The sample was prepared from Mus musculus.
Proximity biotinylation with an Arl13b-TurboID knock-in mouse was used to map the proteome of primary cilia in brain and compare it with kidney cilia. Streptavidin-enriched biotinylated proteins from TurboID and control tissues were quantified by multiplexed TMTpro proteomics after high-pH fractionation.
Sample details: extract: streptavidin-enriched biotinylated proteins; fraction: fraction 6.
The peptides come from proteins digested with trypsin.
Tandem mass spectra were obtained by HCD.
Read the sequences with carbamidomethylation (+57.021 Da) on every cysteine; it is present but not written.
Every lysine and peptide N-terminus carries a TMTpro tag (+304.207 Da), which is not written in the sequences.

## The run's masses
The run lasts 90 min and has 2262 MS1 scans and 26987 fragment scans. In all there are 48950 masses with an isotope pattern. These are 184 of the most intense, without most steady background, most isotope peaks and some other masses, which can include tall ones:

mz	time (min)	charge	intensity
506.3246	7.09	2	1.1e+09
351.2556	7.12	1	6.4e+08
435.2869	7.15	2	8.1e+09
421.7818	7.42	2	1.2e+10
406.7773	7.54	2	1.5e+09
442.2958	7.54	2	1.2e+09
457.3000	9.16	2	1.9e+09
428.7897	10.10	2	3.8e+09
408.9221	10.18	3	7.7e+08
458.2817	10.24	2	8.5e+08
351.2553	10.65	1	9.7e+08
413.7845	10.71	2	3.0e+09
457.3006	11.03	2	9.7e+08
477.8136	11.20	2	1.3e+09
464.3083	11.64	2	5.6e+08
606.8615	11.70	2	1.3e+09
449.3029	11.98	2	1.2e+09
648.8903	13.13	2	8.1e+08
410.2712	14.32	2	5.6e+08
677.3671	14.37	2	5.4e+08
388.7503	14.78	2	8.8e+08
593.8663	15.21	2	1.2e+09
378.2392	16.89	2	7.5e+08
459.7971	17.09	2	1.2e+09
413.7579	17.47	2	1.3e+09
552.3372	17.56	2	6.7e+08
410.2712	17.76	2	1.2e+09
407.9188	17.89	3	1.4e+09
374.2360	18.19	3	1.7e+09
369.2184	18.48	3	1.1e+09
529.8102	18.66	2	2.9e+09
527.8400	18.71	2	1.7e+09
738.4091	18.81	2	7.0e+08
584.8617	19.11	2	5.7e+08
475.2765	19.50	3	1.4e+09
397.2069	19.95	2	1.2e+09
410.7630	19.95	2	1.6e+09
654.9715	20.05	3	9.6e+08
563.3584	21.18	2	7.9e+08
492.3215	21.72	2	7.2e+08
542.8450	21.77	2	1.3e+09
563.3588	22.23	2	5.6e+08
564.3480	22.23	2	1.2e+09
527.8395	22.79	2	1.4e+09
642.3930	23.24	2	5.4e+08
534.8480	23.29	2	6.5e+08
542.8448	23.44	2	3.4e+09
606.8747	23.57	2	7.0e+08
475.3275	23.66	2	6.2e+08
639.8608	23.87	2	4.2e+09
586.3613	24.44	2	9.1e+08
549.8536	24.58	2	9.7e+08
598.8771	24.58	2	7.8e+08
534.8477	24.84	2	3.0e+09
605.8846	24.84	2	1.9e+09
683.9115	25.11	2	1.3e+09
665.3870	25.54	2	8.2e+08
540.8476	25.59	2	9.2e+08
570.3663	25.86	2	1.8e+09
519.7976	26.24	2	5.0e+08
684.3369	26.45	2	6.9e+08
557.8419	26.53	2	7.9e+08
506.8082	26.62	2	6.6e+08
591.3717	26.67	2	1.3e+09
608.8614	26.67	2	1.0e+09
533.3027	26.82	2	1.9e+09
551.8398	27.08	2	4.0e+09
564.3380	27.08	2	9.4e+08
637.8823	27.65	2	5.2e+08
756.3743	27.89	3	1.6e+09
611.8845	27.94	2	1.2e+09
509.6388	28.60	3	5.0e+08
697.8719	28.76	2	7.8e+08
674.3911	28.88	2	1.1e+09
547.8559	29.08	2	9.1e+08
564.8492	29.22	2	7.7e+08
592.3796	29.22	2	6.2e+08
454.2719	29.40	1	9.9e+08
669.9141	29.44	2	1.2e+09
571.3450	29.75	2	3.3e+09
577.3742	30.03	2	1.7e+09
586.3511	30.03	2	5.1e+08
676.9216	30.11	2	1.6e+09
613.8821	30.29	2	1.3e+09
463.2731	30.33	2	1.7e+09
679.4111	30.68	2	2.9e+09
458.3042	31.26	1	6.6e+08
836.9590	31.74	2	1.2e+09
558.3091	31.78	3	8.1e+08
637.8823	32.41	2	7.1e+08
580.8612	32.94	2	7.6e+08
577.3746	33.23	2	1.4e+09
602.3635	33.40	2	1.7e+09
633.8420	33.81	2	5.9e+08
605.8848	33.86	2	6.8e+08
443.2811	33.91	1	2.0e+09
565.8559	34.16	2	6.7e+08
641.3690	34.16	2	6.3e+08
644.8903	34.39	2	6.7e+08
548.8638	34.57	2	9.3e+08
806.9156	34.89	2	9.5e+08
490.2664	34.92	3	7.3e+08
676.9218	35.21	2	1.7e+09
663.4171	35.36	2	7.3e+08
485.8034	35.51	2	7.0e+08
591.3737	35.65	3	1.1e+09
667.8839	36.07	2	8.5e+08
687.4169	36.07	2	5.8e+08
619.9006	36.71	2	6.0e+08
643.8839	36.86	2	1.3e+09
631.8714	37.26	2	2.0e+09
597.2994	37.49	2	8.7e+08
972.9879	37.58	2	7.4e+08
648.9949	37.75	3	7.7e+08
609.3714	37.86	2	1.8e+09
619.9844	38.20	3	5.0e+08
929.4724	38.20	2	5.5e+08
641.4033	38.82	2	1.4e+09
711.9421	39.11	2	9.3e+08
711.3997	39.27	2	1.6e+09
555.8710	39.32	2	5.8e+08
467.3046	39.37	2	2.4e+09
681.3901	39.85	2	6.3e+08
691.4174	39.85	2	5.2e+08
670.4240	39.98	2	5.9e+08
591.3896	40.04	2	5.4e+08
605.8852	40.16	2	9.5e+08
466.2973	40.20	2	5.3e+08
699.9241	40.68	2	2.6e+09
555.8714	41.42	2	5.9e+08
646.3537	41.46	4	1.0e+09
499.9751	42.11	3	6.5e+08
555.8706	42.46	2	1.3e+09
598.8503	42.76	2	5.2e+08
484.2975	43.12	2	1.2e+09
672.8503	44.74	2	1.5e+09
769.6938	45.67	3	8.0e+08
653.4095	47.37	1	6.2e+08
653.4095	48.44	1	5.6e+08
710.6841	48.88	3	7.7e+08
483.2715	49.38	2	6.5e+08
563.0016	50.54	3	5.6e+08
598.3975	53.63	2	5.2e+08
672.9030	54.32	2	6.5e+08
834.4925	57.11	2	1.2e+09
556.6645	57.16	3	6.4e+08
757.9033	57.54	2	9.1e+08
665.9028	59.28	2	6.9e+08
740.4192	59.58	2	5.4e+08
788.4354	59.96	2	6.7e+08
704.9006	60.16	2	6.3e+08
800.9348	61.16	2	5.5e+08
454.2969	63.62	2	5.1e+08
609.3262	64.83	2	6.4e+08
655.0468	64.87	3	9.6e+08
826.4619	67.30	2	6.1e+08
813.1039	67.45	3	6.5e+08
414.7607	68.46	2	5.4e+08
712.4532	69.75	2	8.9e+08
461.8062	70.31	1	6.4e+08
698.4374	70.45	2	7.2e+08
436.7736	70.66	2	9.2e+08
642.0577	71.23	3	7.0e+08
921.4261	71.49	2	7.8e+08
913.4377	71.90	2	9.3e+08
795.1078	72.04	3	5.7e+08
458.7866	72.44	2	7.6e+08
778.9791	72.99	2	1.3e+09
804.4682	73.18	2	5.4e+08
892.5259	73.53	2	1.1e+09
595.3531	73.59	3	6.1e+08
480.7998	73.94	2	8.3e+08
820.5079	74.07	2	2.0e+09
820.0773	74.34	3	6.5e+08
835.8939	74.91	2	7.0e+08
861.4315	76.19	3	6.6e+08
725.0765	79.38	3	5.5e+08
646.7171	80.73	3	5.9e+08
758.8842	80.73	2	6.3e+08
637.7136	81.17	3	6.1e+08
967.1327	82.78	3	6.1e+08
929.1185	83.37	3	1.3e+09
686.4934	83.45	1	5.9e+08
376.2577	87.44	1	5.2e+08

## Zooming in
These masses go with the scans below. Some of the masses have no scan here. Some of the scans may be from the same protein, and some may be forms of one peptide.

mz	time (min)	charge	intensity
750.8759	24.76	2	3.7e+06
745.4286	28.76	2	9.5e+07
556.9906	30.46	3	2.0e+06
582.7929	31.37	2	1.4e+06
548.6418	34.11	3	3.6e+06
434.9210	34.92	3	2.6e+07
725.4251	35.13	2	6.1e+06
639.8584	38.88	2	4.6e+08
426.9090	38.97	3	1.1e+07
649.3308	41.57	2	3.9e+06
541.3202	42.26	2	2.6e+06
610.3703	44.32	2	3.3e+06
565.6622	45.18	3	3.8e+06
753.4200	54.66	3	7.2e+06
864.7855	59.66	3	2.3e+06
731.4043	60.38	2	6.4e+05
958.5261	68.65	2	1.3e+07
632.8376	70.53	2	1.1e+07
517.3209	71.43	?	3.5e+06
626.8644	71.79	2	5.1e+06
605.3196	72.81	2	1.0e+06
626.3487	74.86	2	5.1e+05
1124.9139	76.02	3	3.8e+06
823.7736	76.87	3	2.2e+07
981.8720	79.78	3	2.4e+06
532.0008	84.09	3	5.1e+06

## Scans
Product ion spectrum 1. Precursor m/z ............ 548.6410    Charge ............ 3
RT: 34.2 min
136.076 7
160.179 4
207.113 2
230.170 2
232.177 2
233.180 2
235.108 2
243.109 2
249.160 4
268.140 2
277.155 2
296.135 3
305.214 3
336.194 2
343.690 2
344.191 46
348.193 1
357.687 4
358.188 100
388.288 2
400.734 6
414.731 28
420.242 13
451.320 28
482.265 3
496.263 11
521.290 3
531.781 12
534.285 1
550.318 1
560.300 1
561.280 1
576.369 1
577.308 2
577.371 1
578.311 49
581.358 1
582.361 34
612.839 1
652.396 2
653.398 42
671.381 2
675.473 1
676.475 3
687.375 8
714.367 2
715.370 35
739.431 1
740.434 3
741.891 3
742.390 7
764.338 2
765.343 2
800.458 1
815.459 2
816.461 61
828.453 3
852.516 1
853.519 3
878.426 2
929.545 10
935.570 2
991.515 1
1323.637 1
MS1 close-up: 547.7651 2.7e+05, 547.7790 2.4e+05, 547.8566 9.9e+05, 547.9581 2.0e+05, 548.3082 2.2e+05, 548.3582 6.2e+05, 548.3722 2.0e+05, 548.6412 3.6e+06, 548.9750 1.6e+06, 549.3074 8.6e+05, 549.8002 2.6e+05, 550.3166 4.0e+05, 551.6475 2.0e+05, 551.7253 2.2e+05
Fragment assignments:
y1 +K: 451.32
y2 +M: 582.36
y3 +A: 653.40
y4 +Y: 816.46
y5 +I: 929.55
y8 2+ +TGH: 612.84
b1 +D: 420.24
b2 +T: 521.29
b3 +G: 578.31
b4 +H: 715.37
b4 2+: 358.19
b5 +I: 828.45
b5 2+: 414.73
b6 +Y: 991.52
b6 2+: 496.26
b7 2+ +A: 531.78
b3-H2O: 560.30
a3: 550.32
a4: 687.38
a5: 800.46
int. YA-CO: 207.11
int. YA: 235.11
int. IY-CO: 249.16
int. IY: 277.16
int. TGH: 296.14
int. IYA: 348.19
imm Y: 136.08
cleaved tag: 305.21
ID: DTGHIYAMK
Estimated probability: 0.99

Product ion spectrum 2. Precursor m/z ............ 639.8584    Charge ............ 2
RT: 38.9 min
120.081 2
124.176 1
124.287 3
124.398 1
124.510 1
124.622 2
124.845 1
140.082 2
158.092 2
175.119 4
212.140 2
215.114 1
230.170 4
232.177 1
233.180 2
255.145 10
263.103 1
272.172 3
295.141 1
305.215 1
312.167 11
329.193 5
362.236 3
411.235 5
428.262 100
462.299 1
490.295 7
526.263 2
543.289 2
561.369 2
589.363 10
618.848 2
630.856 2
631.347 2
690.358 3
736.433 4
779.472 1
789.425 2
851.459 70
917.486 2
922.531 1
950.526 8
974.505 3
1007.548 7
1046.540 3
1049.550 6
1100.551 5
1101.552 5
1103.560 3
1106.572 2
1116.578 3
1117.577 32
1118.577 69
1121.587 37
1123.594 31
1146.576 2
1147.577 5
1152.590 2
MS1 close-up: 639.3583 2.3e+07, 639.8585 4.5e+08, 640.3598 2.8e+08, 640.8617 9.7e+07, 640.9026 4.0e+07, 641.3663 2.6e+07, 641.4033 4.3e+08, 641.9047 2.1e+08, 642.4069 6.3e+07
Fragment assignments:
y1 +R: 175.12
y2 +P: 272.17
y3 +G: 329.19
y4 +V: 428.26
y5 +D: 543.29
y6 +F: 690.36
y7 +V: 789.43
y8 +Q: 917.49
b1 +G: 362.24
b2 +Q: 490.30
b3 +V: 589.36
b4 +F: 736.43
b5 +D: 851.46
b6 +V: 950.53
b7 +G: 1007.55
y1-NH3: 158.09
y2-NH3: 255.15
y3-NH3: 312.17
y4-NH3: 411.24
y5-NH3: 526.26
a2: 462.30
a3: 561.37
a6: 922.53
precursor-H2O 2+: 630.86
precursor-NH3 2+: 631.35
int. FD: 263.10
imm F: 120.08
cleaved tag: 305.22
ID: GQVFDVGPR
Estimated probability: 0.99

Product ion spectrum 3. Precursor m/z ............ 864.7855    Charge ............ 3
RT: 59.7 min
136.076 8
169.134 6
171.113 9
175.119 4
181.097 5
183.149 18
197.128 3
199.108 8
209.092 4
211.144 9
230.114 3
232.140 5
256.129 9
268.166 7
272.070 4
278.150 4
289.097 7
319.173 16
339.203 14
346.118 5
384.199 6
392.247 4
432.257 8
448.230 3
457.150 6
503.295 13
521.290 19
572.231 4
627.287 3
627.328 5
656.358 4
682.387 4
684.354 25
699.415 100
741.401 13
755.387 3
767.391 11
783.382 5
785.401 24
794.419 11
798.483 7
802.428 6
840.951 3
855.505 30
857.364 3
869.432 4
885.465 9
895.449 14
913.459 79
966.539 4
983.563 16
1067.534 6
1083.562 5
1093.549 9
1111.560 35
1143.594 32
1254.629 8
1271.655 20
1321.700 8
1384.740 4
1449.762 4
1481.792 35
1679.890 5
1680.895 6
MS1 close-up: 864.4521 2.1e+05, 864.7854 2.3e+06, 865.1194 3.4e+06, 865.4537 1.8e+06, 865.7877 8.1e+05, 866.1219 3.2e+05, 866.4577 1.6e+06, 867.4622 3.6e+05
Fragment assignments:
y1 +R: 175.12
y2 +G: 232.14
y3 +S: 319.17
y4 +L: 432.26
y5 +A: 503.30
y7 +PV: 699.42
y8 +V: 798.48
y9 +G: 855.51
y10 +Q: 983.56
y11 +C: 1143.59
y12 +Q: 1271.66
y13 +I: 1384.74
y14 +P: 1481.79
y14 2+: 741.40
y16 +PT: 1679.89
b1 +S: 392.25
b2 +E: 521.29
b3 +Y: 684.35
b4 +T: 785.40
b5 +Q: 913.46
b7 +PT: 1111.56
b9 +PI: 1321.70
b10 +Q: 1449.76
y7-NH3: 682.39
y10-NH3: 966.54
y12-NH3: 1254.63
y12-H2O 2+: 627.33
b4-H2O: 767.39
b5-H2O: 895.45
b7-H2O: 1093.55
a3: 656.36
a5: 885.47
a7: 1083.56
int. VP-CO: 169.13
int. VA: 171.11
int. PT-H2O: 181.10
int. PI-CO: 183.15
int. VP: 197.13
int. PT: 199.11
int. PI: 211.14
int. TQ: 230.11
int. PVA: 268.17
int. QC: 289.10
int. PIQ: 339.20
int. CQG: 346.12
imm Y: 136.08
y16 M+1: 1680.90
ID: SEYTQPTPIQCQGVPVALSGR
Estimated probability: 0.99

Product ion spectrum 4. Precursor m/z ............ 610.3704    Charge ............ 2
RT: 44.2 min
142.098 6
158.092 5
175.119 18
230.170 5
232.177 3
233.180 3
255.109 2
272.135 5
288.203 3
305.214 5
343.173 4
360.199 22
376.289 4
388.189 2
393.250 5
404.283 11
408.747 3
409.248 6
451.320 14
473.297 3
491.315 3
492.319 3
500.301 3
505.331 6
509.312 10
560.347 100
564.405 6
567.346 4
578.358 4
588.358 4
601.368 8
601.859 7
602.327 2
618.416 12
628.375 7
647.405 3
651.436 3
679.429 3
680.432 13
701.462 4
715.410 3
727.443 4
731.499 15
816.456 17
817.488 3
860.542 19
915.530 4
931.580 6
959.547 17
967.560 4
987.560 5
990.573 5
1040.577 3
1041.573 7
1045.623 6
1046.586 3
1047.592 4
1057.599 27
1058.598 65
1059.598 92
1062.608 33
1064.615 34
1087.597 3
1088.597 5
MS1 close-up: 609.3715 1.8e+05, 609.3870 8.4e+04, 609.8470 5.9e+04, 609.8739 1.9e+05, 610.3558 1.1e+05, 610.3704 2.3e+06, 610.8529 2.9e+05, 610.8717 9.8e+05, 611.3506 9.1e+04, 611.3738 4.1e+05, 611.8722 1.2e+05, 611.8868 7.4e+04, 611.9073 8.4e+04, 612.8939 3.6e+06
Fragment assignments:
y1 +R: 175.12
y3 +AN: 360.20
y5 +LE: 602.33
y6 +L: 715.41
y7 +T: 816.46
b1 +V: 404.28
b2 +T: 505.33
b3 +L: 618.42
b4 +L: 731.50
b5 +E: 860.54
b6 +A: 931.58
b7 +N: 1045.62
y1-NH3: 158.09
y2-NH3: 272.14
y3-NH3: 343.17
a1: 376.29
precursor-H2O 2+: 601.37
precursor-NH3 2+: 601.86
cleaved tag: 305.21
ID: VTLLEANR
Estimated probability: 0.99

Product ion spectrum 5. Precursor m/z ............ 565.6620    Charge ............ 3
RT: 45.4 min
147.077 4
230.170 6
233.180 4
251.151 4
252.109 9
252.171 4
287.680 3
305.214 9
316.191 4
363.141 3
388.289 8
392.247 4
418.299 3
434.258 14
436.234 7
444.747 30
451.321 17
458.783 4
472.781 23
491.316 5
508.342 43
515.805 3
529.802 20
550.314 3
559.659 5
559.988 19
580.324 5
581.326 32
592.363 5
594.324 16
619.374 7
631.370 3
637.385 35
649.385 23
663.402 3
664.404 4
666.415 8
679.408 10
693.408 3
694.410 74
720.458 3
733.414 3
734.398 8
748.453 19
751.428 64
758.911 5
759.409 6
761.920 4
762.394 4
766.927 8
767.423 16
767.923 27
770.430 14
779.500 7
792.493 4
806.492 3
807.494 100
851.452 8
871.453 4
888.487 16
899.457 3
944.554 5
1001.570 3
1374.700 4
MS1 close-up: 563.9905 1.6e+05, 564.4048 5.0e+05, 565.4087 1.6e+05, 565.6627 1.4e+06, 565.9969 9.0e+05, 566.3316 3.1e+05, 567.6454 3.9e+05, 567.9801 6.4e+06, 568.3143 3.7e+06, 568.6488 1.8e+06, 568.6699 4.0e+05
Fragment assignments:
y1 +K: 451.32
y2 +G: 508.34
y3 +E: 637.39
y4 +N: 751.43
y5 +H: 888.49
y5 2+: 444.75
y6 +L: 1001.57
y8 2+ +FL: 631.37
b1 +E: 434.26
b2 +F: 581.33
b3 +L: 694.41
b4 +L: 807.49
b5 +H: 944.55
b5 2+: 472.78
b6 2+ +N: 529.80
b7 2+ +E: 594.32
y2-NH3: 491.32
y3-H2O: 619.37
y4-H2O: 733.41
y4-NH3: 734.40
y5-NH3: 871.45
y5-NH3 2+: 436.23
a3: 666.42
a4: 779.50
precursor-H2O 3+: 559.66
precursor-NH3 3+: 559.99
int. LH: 251.15
int. HN: 252.11
cleaved tag: 305.21
ID: EFLLHNEGK
Estimated probability: 0.99

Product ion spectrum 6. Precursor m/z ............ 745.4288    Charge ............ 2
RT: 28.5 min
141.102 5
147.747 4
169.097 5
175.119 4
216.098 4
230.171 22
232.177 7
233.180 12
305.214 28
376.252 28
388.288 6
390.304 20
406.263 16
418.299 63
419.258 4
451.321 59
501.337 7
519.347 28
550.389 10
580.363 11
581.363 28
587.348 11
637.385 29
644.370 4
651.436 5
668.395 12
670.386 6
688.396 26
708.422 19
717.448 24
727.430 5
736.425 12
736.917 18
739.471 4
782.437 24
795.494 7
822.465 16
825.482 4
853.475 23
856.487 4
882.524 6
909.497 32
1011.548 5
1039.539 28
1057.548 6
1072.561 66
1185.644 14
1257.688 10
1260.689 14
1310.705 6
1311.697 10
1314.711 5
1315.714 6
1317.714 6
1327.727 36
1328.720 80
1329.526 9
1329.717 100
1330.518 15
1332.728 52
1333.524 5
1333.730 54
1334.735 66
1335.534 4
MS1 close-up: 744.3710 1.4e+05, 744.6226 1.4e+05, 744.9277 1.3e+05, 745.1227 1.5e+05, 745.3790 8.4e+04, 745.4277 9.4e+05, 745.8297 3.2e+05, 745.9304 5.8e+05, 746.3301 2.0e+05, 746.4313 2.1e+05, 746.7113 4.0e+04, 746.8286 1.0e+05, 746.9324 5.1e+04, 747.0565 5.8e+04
Fragment assignments:
y1 +K: 451.32
y2 +E: 580.36
y3 +G: 637.39
y4 +A: 708.42
y5 +N: 822.47
y6 +S: 909.50
y7 +Y: 1072.56
b1 +I: 418.30
b2 +Y: 581.36
b3 +S: 668.40
b4 +N: 782.44
b5 +A: 853.48
b7 +GE: 1039.54
a1: 390.30
a5: 825.48
a7: 1011.55
precursor-H2O 2+: 736.43
precursor-NH3 2+: 736.92
cleaved tag: 305.21
ID: IYSNAGEK
Estimated probability: 0.99

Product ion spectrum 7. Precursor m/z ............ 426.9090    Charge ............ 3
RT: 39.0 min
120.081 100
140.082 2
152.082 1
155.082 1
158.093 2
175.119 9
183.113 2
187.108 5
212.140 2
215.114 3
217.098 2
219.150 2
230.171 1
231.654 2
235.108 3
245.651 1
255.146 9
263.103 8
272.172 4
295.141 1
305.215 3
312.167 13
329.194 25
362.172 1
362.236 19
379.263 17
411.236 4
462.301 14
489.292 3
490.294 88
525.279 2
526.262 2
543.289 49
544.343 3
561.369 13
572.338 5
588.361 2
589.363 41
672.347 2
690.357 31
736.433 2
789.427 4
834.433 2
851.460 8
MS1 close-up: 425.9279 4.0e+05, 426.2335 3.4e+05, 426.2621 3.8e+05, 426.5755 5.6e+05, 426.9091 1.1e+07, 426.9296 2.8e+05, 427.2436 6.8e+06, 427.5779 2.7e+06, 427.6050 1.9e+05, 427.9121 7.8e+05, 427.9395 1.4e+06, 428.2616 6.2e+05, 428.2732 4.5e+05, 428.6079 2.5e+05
The same neutral mass as scan 2, at another charge and at about the same time. Recurring here: that scan's b4, b5, y1, y2, y3, y5, y6 and y7.
Fragment assignments:
y1 +R: 175.12
y2 +P: 272.17
y3 +G: 329.19
y5 +DV: 543.29
y6 +F: 690.36
y7 +V: 789.43
b1 +G: 362.24
b2 +Q: 490.29
b3 +V: 589.36
b4 +F: 736.43
b5 +D: 851.46
y1-NH3: 158.09
y2-NH3: 255.15
y3-NH3: 312.17
y4-NH3: 411.24
y5-H2O: 525.28
y5-NH3: 526.26
y6-H2O: 672.35
b3-NH3: 572.34
b5-NH3: 834.43
a2: 462.30
a3: 561.37
int. GP: 155.08
int. FD-CO: 235.11
int. FD: 263.10
int. VFD: 362.17
imm F: 120.08
cleaved tag: 305.22
ID: GQVFDVGPR
Estimated probability: 0.99

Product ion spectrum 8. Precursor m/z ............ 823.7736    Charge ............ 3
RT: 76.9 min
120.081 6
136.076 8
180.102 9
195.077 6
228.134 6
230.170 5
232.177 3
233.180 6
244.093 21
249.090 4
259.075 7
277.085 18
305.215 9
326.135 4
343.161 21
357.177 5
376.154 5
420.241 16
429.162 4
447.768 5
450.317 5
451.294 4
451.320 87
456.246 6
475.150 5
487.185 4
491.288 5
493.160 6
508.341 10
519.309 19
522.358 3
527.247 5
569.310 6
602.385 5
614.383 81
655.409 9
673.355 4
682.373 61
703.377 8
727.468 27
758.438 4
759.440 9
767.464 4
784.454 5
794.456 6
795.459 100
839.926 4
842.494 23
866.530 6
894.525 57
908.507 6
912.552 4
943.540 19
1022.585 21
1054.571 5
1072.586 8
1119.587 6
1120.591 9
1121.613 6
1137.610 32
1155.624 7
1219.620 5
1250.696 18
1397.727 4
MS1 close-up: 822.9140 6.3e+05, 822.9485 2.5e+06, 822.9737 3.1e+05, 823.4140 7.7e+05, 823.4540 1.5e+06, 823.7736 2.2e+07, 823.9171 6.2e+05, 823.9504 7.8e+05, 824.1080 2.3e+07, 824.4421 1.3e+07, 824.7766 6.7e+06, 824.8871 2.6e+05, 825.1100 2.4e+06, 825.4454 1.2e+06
Fragment assignments:
y1 +K: 451.32
y2 +Y: 614.38
y3 +L: 727.47
y4 +D: 842.49
y5 +T: 943.54
y6 +E: 1072.59
y7 +M(+15.99): 1219.62
b1 +D: 420.24
b2 +V: 519.31
b3 +Y: 682.37
b4 +I: 795.46
b5 +V: 894.53
b6 +Q: 1022.59
b7 +D: 1137.61
b8 +L: 1250.70
b9 +M(+15.99): 1397.73
y6-H2O: 1054.57
y7-CH4SO: 1155.62
b7-NH3: 1120.59
a4: 767.46
a5: 866.53
int. VQ: 228.13
int. QD: 244.09
int. M(+15.99)E-CO: 249.09
int. M(+15.99)E-H2O: 259.08
int. M(+15.99)E: 277.09
int. VQD: 343.16
int. QDL: 357.18
int. DLM(+15.99): 376.15
int. IVQD: 456.25
int. M(+15.99)ETD: 493.16
imm Y: 136.08
cleaved tag: 305.22
ID: DVYIVQDLM(+15.99)ETDLYK
Estimated probability: 0.99

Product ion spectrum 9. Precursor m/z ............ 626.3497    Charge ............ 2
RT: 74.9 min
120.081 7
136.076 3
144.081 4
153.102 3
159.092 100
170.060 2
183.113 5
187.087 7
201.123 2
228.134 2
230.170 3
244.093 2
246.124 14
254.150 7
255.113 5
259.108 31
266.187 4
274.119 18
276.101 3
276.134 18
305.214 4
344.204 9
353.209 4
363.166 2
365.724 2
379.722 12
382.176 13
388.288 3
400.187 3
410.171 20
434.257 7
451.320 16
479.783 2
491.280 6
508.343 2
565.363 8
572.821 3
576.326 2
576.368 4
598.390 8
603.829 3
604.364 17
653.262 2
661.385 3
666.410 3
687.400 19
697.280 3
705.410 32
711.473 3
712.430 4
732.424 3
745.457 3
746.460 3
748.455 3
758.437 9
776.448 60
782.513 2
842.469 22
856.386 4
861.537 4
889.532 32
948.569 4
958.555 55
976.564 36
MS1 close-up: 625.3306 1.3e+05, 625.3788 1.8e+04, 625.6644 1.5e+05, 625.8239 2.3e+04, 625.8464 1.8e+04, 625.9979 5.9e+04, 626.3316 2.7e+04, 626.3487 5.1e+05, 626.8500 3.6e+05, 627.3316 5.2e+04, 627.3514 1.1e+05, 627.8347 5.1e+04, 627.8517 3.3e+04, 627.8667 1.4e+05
Fragment assignments:
y2 +WA: 276.13
y3 +S: 363.17
b1 +E: 434.26
b2 +G: 491.28
b3 +L: 604.36
b4 +T: 705.41
b5 +A: 776.45
b6 +L: 889.53
b7 +S: 976.56
b4-H2O: 687.40
b5-H2O: 758.44
b7-H2O: 958.56
a3: 576.37
a5: 748.46
a6: 861.54
a7: 948.57
int. LS-H2O: 183.11
int. LS: 201.12
int. SW-CO: 246.12
int. SW: 274.12
imm W: 159.09
cleaved tag: 305.21
ID: EGLTALSWA
Estimated probability: 0.99

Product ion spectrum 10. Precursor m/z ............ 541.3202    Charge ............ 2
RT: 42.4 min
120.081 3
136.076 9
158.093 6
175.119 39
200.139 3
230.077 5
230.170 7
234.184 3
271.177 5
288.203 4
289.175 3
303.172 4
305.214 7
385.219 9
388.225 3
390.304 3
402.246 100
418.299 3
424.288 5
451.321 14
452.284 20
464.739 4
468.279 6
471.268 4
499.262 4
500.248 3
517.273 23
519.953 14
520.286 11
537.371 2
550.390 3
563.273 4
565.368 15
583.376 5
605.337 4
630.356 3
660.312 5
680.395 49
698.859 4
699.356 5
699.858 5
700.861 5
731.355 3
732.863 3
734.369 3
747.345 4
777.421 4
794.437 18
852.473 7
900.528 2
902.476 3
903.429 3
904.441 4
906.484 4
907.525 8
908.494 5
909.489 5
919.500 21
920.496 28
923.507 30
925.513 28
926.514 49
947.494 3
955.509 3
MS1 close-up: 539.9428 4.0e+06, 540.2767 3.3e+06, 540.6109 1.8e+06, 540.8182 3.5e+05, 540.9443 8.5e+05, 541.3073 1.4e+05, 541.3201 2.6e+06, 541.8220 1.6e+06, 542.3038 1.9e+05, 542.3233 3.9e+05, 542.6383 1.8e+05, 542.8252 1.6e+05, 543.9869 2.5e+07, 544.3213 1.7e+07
Fragment assignments:
y1 +R: 175.12
y4 +VGA: 402.25
y5 +D: 517.27
y6 +I: 630.36
b1 +F: 452.28
b2 +I: 565.37
b3 +D: 680.40
b6 +VGA: 907.53
y1-NH3: 158.09
y4-NH3: 385.22
y5-H2O: 499.26
y5-NH3: 500.25
a1: 424.29
a2: 537.37
imm F: 120.08
cleaved tag: 305.21
ID: FIDVGAR
Estimated probability: 0.95

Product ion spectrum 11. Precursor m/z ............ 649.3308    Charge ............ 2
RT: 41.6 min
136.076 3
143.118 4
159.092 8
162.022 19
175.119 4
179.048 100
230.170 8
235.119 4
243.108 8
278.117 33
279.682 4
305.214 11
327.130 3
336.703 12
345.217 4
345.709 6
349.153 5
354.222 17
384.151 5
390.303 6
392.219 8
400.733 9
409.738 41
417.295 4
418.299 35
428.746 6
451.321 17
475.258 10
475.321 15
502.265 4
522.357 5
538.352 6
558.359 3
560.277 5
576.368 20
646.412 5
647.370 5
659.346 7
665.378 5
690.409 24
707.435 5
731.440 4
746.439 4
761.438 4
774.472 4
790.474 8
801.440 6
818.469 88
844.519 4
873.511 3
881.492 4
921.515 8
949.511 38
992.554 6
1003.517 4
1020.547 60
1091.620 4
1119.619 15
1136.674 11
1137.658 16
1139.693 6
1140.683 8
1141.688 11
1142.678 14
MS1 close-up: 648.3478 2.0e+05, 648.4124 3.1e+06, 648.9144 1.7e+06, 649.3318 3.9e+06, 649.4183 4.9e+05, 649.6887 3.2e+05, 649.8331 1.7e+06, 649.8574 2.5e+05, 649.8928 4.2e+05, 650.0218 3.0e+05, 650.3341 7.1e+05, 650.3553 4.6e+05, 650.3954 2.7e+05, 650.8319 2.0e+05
Fragment assignments:
y1 +C: 179.05
y2 +V: 278.12
y3 +A: 349.15
b1 +I: 418.30
b2 +G: 475.32
b3 +T: 576.37
b4 +N: 690.41
b5 +Q: 818.47
b6 +M: 949.51
b7 +A: 1020.55
b8 +V: 1119.62
b3-H2O: 558.36
b5-NH3: 801.44
b7-NH3: 1003.52
a1: 390.30
a5: 790.47
a6: 921.52
a7: 992.55
a8: 1091.62
int. NQ: 243.11
cleaved tag: 305.21
ID: IGTNQMAVC
Estimated probability: 0.99

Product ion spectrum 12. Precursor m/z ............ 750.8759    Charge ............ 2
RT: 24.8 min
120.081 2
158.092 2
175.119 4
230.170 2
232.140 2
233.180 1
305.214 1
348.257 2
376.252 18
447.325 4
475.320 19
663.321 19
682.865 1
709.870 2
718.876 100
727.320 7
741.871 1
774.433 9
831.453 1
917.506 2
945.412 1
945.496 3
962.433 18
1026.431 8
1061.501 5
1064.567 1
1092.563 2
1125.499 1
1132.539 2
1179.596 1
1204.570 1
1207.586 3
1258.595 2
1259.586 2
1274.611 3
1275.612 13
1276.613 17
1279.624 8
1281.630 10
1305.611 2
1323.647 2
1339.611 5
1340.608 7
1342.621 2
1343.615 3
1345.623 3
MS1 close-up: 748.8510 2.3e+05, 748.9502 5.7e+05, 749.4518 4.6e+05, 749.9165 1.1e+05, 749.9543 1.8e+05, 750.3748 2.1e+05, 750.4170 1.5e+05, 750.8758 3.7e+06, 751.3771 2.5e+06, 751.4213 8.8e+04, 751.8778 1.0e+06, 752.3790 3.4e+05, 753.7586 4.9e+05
Fragment assignments:
y1 +R: 175.12
y6: 727.32
y9 +PSD: 1026.43
y10 +V: 1125.50
b1 +A: 376.25
b2 +V: 475.32
b5 +PSD: 774.43
b6 +G: 831.45
b7 +N: 945.50
b8 +F: 1092.56
b9 +S: 1179.60
y1-NH3: 158.09
y6-CH4SO: 663.32
y9-CH4SO: 962.43
y10-CH4SO: 1061.50
a1: 348.26
a2: 447.33
a7: 917.51
a8: 1064.57
precursor-CH4SO 2+: 718.88
precursor-H2O 2+: 741.87
imm F: 120.08
cleaved tag: 305.21
ID: AVPSDGNFSM(+15.99)R
Estimated probability: 0.99

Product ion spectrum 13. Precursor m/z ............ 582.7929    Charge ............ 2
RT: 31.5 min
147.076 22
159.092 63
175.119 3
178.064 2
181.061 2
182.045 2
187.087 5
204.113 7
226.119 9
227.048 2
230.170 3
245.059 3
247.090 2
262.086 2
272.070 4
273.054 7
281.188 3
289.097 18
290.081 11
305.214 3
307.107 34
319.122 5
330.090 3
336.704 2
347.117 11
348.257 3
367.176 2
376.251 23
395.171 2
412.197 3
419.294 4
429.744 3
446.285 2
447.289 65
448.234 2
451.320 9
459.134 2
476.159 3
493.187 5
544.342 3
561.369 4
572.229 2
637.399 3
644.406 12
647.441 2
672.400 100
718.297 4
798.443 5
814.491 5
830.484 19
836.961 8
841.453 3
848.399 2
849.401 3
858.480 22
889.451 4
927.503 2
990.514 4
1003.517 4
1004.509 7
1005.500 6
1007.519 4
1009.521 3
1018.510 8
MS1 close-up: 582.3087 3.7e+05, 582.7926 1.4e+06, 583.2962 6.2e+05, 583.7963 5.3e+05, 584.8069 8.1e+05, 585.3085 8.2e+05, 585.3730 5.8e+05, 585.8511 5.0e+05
Fragment assignments:
y1 +Q: 147.08
y2 +C: 307.11
y3 +W: 493.19
y5 +PQ: 718.30
b1 +A: 376.25
b2 +A: 447.29
b3 +P: 544.34
b4 +Q: 672.40
b5 +W: 858.48
b6 +C: 1018.51
y2-H2O: 289.10
y2-NH3: 290.08
y3-NH3: 476.16
b5-NH3: 841.45
a1: 348.26
a2: 419.29
a4: 644.41
a5: 830.48
a6: 990.51
int. PQ: 226.12
int. WC-CO: 319.12
int. WC: 347.12
int. PQW: 412.20
int. PQWC: 572.23
imm W: 159.09
cleaved tag: 305.21
ID: AAPQWCQ
Estimated probability: 0.99

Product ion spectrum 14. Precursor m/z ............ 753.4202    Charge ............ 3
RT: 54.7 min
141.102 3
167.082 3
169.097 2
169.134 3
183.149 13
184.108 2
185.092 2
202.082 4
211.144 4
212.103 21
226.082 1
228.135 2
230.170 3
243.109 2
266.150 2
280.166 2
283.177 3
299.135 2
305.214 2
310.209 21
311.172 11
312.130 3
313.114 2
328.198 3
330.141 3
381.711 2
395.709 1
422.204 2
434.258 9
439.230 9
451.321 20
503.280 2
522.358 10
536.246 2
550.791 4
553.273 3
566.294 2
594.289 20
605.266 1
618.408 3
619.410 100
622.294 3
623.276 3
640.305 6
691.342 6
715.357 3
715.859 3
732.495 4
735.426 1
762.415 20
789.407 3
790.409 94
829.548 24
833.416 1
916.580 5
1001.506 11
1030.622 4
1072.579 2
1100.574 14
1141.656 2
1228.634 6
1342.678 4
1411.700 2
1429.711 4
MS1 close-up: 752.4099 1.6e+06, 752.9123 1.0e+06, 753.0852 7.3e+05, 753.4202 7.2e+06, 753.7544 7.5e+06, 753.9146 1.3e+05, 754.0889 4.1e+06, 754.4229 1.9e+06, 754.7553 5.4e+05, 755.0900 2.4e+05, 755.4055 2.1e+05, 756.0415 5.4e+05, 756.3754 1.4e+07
Fragment assignments:
y1 +K: 451.32
y2 +A: 522.36
y3 +P: 619.41
y3 2+: 310.21
y4 +I: 732.50
y5 +P: 829.55
y6 +S: 916.58
y7 +N: 1030.62
b1 +E: 434.26
b2 +C: 594.29
b3 +P: 691.34
b4 +V: 790.41
b6 +PN: 1001.51
b7 +V: 1100.57
b8 +Q: 1228.63
b9 +N: 1342.68
b10 +S: 1429.71
y8-NH3: 1141.66
b10-H2O: 1411.70
a2: 566.29
a4: 762.42
a7: 1072.58
int. PA-CO: 141.10
int. SP-H2O: 167.08
int. PA: 169.10
int. PI-CO: 183.15
int. PN-CO: 184.11
int. SP: 185.09
int. NS: 202.08
int. PI: 211.14
int. PN: 212.10
int. VQ: 228.14
int. QN: 243.11
int. NSP: 299.14
int. VPN: 311.17
int. QNS-H2O: 312.13
int. QNS: 330.14
int. PNVQ: 439.23
int. PNVQN: 553.27
int. PNVQNS: 640.31
cleaved tag: 305.21
ID: ECPVPNVQNSPIPAK
Estimated probability: 0.99

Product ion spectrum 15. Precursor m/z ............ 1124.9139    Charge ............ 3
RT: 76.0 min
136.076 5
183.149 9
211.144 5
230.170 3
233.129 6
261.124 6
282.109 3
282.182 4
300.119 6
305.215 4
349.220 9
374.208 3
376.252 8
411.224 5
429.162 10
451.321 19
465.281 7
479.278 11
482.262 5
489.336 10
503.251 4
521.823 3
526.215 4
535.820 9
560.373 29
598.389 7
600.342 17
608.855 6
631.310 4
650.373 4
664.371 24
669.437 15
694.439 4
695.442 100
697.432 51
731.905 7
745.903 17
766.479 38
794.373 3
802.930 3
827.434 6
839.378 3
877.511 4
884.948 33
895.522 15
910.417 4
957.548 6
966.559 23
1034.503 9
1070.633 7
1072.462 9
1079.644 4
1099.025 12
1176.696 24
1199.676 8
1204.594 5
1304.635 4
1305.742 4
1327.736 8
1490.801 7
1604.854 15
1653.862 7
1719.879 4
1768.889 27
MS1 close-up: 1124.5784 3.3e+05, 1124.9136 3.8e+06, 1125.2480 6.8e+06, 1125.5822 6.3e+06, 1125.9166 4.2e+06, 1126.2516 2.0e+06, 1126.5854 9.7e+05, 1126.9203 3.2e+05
Fragment assignments:
y1 +K: 451.32
y2 +F: 598.39
y3 +P: 695.44
y4 +A: 766.48
y5 +E: 895.52
y6 +A: 966.56
y7 +I: 1079.64
y8 +P: 1176.70
y9 +E: 1305.74
y12 +PSD: 1604.85
y12 2+: 802.93
y13 +D: 1719.88
b1 +A: 376.25
b2 +L: 489.34
b3 +A: 560.37
b4 +H: 697.43
b4 2+: 349.22
b6 +PY: 957.55
b6 2+: 479.28
b7 +L: 1070.63
b7 2+: 535.82
b8 +E: 1199.68
b8 2+: 600.34
b9 +Q: 1327.74
b9 2+: 664.37
b10 +Y: 1490.80
b10 2+: 745.90
b11 +Y: 1653.86
b11 2+: 827.43
b12 +D: 1768.89
b12 2+: 884.95
b15 2+ +PSD: 1034.50
b16 2+ +E: 1099.03
y5-H2O: 877.51
a4: 669.44
int. PI-CO: 183.15
int. PI: 211.14
int. PY-CO: 233.13
int. PY: 261.12
int. DPS-H2O: 282.11
int. PIA: 282.18
int. DPS: 300.12
int. PYL: 374.21
int. EPIA: 411.22
int. PSDE: 429.16
int. PIAEA: 482.26
int. PYLE: 503.25
int. PSDEP: 526.22
int. PYLEQ: 631.31
int. PYLEQY: 794.37
imm Y: 136.08
cleaved tag: 305.22
ID: ALAHPYLEQYYDPSDEPIAEAPFK
Estimated probability: 0.99

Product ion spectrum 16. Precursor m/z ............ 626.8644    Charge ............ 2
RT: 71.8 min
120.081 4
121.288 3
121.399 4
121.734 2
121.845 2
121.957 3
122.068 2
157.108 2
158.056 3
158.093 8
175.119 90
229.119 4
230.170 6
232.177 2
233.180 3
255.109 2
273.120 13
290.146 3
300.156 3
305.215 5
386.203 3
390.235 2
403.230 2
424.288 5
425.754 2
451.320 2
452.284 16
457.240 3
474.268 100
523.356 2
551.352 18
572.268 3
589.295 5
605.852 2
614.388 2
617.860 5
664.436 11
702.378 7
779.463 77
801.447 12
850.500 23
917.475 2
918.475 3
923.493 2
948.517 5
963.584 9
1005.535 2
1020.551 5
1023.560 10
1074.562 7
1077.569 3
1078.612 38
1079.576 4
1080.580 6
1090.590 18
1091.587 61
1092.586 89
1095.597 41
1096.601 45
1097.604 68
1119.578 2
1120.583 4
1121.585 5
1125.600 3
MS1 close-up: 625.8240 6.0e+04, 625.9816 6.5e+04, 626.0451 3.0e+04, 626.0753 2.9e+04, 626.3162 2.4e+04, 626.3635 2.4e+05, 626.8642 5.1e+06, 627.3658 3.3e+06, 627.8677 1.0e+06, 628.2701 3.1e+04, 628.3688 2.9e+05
Fragment assignments:
y1 +R: 175.12
y2 +D: 290.15
y3 +L: 403.23
y4 +A: 474.27
y5 +D: 589.30
y6 +L: 702.38
y7 +V: 801.45
b1 +F: 452.28
b2 +V: 551.35
b3 +L: 664.44
b4 +D: 779.46
b5 +A: 850.50
b6 +L: 963.58
b7 +D: 1078.61
y1-H2O: 157.11
y1-NH3: 158.09
y2-NH3: 273.12
y3-NH3: 386.20
y4-NH3: 457.24
y5-NH3: 572.27
a1: 424.29
a2: 523.36
precursor-H2O 2+: 617.86
int. LD: 229.12
int. LDA: 300.16
imm F: 120.08
cleaved tag: 305.22
ID: FVLDALDR
Estimated probability: 0.99

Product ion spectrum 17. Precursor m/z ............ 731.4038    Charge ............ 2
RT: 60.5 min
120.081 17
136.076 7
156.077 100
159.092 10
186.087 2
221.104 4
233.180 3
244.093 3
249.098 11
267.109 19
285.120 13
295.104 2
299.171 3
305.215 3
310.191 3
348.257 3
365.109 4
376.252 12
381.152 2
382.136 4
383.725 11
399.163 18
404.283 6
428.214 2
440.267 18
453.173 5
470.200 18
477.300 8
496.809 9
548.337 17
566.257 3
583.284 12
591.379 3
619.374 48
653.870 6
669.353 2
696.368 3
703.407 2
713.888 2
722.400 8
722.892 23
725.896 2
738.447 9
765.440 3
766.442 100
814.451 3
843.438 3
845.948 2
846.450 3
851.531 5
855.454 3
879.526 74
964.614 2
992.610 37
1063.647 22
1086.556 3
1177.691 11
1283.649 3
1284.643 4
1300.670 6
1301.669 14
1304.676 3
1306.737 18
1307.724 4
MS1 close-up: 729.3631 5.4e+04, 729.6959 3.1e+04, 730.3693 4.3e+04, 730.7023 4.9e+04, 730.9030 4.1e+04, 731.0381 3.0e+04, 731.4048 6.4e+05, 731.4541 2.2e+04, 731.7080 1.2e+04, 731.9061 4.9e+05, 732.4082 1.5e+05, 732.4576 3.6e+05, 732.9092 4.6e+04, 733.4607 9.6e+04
Fragment assignments:
y1 +H: 156.08
y2 +E: 285.12
y3 +N: 399.16
y4 +A: 470.20
y5 +L: 583.28
y6 +I: 696.37
y7 +F: 843.44
y10 +TAA: 1086.56
b1 +A: 376.25
b2 +T: 477.30
b3 +A: 548.34
b4 +A: 619.37
b5 +F: 766.44
b6 +I: 879.53
b7 +L: 992.61
b8 +A: 1063.65
b9 +N: 1177.69
b10 +E: 1306.74
y2-H2O: 267.11
y3-H2O: 381.15
y3-NH3: 382.14
y4-NH3: 453.17
y5-NH3: 566.26
a1: 348.26
a4: 591.38
a5: 738.45
a6: 851.53
a7: 964.61
precursor-H2O 2+: 722.40
precursor-NH3 2+: 722.89
int. AN: 186.09
int. NE: 244.09
int. LAN: 299.17
int. LANE: 428.21
imm F: 120.08
cleaved tag: 305.22
ID: ATAAFILANEH
Estimated probability: 0.99

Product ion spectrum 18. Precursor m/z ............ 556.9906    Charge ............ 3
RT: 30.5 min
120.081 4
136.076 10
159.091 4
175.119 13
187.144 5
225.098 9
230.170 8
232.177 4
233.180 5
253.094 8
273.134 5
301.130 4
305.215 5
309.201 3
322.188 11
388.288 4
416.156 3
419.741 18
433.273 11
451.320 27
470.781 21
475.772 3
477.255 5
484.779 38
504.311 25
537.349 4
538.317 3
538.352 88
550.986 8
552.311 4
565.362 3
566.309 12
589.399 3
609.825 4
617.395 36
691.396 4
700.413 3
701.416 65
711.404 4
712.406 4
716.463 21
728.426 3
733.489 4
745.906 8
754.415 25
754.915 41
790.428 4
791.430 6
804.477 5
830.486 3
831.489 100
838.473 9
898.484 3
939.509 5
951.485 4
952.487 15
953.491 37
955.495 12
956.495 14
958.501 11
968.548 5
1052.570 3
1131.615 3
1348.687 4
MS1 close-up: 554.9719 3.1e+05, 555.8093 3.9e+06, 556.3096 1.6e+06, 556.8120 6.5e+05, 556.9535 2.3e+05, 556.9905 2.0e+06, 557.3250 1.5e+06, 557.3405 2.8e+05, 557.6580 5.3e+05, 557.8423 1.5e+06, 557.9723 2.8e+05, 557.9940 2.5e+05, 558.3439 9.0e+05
Fragment assignments:
y1 +K: 451.32
y2 +S: 538.35
y3 +Y: 701.42
y4 +H: 838.47
y4 2+: 419.74
y5 2+ +D: 477.26
y6 +V: 1052.57
b1 +Q: 433.27
b2 +A: 504.31
b3 +L: 617.40
b4 +V: 716.46
b5 +D: 831.49
b6 +H: 968.55
b6 2+: 484.78
b7 +Y: 1131.62
b7 2+: 566.31
b8 2+ +S: 609.83
b6-H2O 2+: 475.77
a3: 589.40
precursor-H2O 3+: 550.99
int. DH-CO: 225.10
int. DH: 253.09
int. HY-CO: 273.13
int. HY: 301.13
int. DHY: 416.16
imm Y: 136.08
cleaved tag: 305.22
ID: QALVDHYSK
Estimated probability: 0.99

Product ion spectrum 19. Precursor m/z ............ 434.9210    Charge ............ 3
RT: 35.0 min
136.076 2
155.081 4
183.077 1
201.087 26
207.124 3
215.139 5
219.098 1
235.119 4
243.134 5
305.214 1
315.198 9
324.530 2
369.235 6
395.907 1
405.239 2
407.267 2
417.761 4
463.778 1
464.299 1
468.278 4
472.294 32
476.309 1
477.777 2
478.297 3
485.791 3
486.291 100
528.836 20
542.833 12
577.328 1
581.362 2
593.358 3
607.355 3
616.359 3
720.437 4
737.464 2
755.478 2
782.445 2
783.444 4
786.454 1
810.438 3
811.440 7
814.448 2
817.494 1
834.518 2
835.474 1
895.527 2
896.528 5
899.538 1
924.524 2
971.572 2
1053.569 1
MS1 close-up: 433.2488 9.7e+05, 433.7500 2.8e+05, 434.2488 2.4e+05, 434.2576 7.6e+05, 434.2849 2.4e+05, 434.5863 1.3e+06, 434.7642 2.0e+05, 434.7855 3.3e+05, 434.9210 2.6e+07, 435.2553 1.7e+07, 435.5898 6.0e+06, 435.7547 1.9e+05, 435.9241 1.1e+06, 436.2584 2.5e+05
Fragment assignments:
y2 +EA: 219.10
y7: 835.47
b1 +Y: 468.28
b2 +L: 581.36
b3 +R: 737.46
b3 2+: 369.24
b4 +P: 834.52
b4 2+: 417.76
b5 +H: 971.57
b5 2+: 486.29
b6 2+ +L: 542.83
b7 2+ +E: 607.36
y2-H2O: 201.09
b3-NH3: 720.44
b4-NH3: 817.49
b5-NH3 2+: 477.78
int. PH-CO: 207.12
int. LE-CO: 215.14
int. PH: 235.12
int. LE: 243.13
imm Y: 136.08
cleaved tag: 305.21
ID: YLRPHLEA
Estimated probability: 0.99

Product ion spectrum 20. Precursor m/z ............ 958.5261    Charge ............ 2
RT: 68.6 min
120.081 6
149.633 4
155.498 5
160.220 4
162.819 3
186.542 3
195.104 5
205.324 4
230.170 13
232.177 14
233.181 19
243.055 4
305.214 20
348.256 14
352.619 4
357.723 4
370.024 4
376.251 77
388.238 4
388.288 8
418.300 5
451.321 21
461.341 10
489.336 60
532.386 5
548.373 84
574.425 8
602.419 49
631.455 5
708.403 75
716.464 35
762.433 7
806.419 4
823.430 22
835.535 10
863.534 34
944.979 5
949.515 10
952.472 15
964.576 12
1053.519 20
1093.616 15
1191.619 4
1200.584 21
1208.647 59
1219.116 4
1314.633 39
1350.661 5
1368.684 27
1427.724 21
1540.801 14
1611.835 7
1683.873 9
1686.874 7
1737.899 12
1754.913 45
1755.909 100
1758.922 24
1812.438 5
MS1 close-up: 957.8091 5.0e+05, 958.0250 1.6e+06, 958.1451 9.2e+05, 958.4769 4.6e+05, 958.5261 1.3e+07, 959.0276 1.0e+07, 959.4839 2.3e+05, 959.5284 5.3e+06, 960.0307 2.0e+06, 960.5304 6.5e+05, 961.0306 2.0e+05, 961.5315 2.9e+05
Fragment assignments:
y1 +K: 451.32
y2 +P: 548.37
y3 +C: 708.40
y4 +D: 823.43
y5 +E: 952.47
y6 +T: 1053.52
y7 +F: 1200.58
y8 +N: 1314.63
y9 +I: 1427.72
y10 +L: 1540.80
b1 +A: 376.25
b2 +L: 489.34
b3 +I: 602.42
b4 +N: 716.46
b5 +F: 863.53
b6 +T: 964.58
b7 +E: 1093.62
b8 +D: 1208.65
b9 +C: 1368.68
b8-NH3: 1191.62
b9-H2O: 1350.66
a1: 348.26
a2: 461.34
a3: 574.43
a5: 835.54
precursor-H2O 2+: 949.52
imm F: 120.08
cleaved tag: 305.21
ID: ALINFTEDCPK
Estimated probability: 0.99

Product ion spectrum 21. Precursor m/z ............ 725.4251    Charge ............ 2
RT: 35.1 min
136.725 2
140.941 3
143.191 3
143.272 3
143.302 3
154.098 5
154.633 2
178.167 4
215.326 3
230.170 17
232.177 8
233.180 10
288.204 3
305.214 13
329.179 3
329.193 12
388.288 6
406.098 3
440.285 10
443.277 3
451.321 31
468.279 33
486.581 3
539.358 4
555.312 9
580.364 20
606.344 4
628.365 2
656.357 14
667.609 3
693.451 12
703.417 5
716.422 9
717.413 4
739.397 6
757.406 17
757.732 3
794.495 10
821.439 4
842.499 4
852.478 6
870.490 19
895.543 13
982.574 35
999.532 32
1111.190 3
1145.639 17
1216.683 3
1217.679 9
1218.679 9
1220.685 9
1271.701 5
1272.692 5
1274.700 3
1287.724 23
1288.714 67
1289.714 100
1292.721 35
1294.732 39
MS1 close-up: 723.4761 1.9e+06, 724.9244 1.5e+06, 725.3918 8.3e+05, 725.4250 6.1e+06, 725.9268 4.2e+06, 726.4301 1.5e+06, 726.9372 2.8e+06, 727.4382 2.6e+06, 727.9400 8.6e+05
Fragment assignments:
y1 +K: 451.32
y2 +E: 580.36
y3 +L: 693.45
y4 +T: 794.50
y5 +T: 895.54
y6 +S: 982.57
b1 +Y: 468.28
b2 +S: 555.31
b3 +T: 656.36
b4 +T: 757.41
b5 +L: 870.49
b6 +E: 999.53
b4-H2O: 739.40
b5-H2O: 852.48
a1: 440.29
a3: 628.37
a5: 842.50
precursor-H2O 2+: 716.42
cleaved tag: 305.21
ID: YSTTLEK
Estimated probability: 0.99

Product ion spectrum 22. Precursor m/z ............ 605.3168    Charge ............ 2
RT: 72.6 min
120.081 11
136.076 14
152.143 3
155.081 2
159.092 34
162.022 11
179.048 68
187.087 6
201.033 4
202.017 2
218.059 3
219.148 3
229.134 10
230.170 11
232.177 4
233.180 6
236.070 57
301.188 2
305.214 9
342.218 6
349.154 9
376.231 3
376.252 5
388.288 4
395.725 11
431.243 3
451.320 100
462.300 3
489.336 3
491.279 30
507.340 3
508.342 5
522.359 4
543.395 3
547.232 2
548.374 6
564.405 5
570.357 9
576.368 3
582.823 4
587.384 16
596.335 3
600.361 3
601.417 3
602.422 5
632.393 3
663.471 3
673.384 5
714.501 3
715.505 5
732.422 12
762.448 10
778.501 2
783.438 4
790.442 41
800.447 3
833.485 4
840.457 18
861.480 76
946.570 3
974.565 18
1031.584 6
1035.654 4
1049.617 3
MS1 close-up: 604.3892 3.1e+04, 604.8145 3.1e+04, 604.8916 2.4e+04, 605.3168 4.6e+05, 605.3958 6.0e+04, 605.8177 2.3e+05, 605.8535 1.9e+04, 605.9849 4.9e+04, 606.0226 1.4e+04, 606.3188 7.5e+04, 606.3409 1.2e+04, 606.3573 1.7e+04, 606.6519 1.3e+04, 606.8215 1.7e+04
Fragment assignments:
y1 +C: 179.05
y2 +G: 236.07
y3 +L: 349.15
b1 +A: 376.25
b2 +D: 491.28
b4 +IW: 790.44
b5 +A: 861.48
b6 +L: 974.57
b7 +G: 1031.58
y2-H2O: 218.06
a3: 576.37
a4: 762.45
a5: 833.49
a6: 946.57
imm W: 159.09
cleaved tag: 305.21
ID: ADIWALGC
Estimated probability: 0.99

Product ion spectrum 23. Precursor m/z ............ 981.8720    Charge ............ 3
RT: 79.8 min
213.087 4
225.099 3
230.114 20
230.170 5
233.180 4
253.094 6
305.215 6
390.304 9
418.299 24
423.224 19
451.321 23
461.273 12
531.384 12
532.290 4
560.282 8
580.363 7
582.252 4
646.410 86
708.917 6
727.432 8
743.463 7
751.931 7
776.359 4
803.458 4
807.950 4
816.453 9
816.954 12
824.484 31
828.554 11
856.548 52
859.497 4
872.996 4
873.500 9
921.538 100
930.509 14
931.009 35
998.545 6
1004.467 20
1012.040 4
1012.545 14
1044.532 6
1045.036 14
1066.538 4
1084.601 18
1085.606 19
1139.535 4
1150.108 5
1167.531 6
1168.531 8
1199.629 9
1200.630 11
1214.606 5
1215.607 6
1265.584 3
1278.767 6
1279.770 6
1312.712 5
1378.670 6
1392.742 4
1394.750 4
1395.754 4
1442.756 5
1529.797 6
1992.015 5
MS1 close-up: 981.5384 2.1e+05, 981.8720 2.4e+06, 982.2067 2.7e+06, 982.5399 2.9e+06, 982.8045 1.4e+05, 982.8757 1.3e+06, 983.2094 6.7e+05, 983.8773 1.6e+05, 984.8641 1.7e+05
Fragment assignments:
y1 +K: 451.32
y2 +E: 580.36
y3 +F: 727.43
y4 +P: 824.48
y5 +P: 921.54
y5 2+: 461.27
y6 +Y: 1084.60
y7 +D: 1199.63
y8 +I: 1312.71
y15 2+: 1044.53
b1 +I: 418.30
b2 +I: 531.38
b3 +D: 646.41
b4 +P: 743.46
b5 +L: 856.55
b9: 1278.77
b11 2+ +HS: 751.93
b12 2+ +E: 816.45
b13 2+ +I: 873.00
b14 2+ +D: 930.51
b15 2+ +Y: 1012.04
a1: 390.30
a5: 828.55
int. DP: 213.09
int. HS: 225.10
int. DH: 253.09
int. DPLP: 423.22
int. PPIDH: 560.28
cleaved tag: 305.22
b12 2+ M+1: 816.95
y15 2+ M+1: 1045.04
y6 M+1: 1085.61
y7 M+1: 1200.63
b9 M+1: 1279.77
ID: IIDPLPPIDHSEIDYPPFEK
Estimated probability: 0.99

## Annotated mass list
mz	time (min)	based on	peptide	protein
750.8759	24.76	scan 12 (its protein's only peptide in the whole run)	AVPSDGNFSM(+15.99)R	Ddc (rests on one peptide)
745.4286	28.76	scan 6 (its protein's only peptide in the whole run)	IYSNAGEK	Grm1 (rests on one peptide)
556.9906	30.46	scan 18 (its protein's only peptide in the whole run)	QALVDHYSK	Tubgcp6 (rests on one peptide)
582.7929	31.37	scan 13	AAPQWCQ	Bin1
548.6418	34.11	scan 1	DTGHIYAMK	Stk38l
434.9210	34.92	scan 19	YLRPHLEA	Ipo5
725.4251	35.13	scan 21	YSTTLEK	Sart3
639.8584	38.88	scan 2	GQVFDVGPR	Mapk1
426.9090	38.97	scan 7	GQVFDVGPR	Mapk1
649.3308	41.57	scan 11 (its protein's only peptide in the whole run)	IGTNQMAVC	Eif2b1 (rests on one peptide)
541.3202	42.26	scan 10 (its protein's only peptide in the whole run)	FIDVGAR	Sbf2 (rests on one peptide)
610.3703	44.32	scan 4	VTLLEANR	Fmnl2 (or a close relative)
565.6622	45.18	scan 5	EFLLHNEGK	Fmnl2
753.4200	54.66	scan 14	ECPVPNVQNSPIPAK	Aak1
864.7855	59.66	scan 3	SEYTQPTPIQCQGVPVALSGR	Ddx42
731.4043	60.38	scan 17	ATAAFILANEH	Ipo5
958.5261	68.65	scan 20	ALINFTEDCPK	Ipo5
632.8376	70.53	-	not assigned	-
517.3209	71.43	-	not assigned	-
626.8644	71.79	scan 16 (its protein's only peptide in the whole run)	FVLDALDR	Ankrd63 (rests on one peptide)
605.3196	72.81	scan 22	ADIWALGC	Aak1 (or a close relative)
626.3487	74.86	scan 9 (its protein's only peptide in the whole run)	EGLTALSWA	Tanc2 (rests on one peptide)
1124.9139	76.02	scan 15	ALAHPYLEQYYDPSDEPIAEAPFK	Mapk1
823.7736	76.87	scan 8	DVYIVQDLM(+15.99)ETDLYK	Mapk1 (or a close relative)
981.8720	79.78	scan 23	IIDPLPPIDHSEIDYPPFEK	Ddx42
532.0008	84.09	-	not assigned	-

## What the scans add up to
- Scans 2, 7, 8 and 15: 3 peptides of Mitogen-activated protein kinase 1 (Mapk1, P63085). These scans cover residues 14-22, 98-112 and 305-328 of its 358 residues. 1 of the peptides could also come from a close relative.
- Scans 3 and 23: 2 peptides of ATP-dependent RNA helicase DDX42 (Ddx42, Q810A7). These scans cover residues 196-215 and 271-291 of its 929 residues.
- Scans 4 and 5: 2 peptides of Formin-like protein 2 (Fmnl2, A2APV2). These scans cover residues 690-697 and 927-935 of its 1086 residues. 1 of the peptides could also come from a close relative.
- Scans 14 and 22: 2 peptides of AP2-associated protein kinase 1 (Aak1, Q3UHJ0). These scans cover residues 243-250 and 318-332 of its 959 residues. 1 of the peptides could also come from a close relative.
- Scans 17, 19 and 20: 3 peptides of Importin-5 (Ipo5, Q8BKC5). These scans cover residues 196-206, 250-257 and 465-475 of its 1097 residues.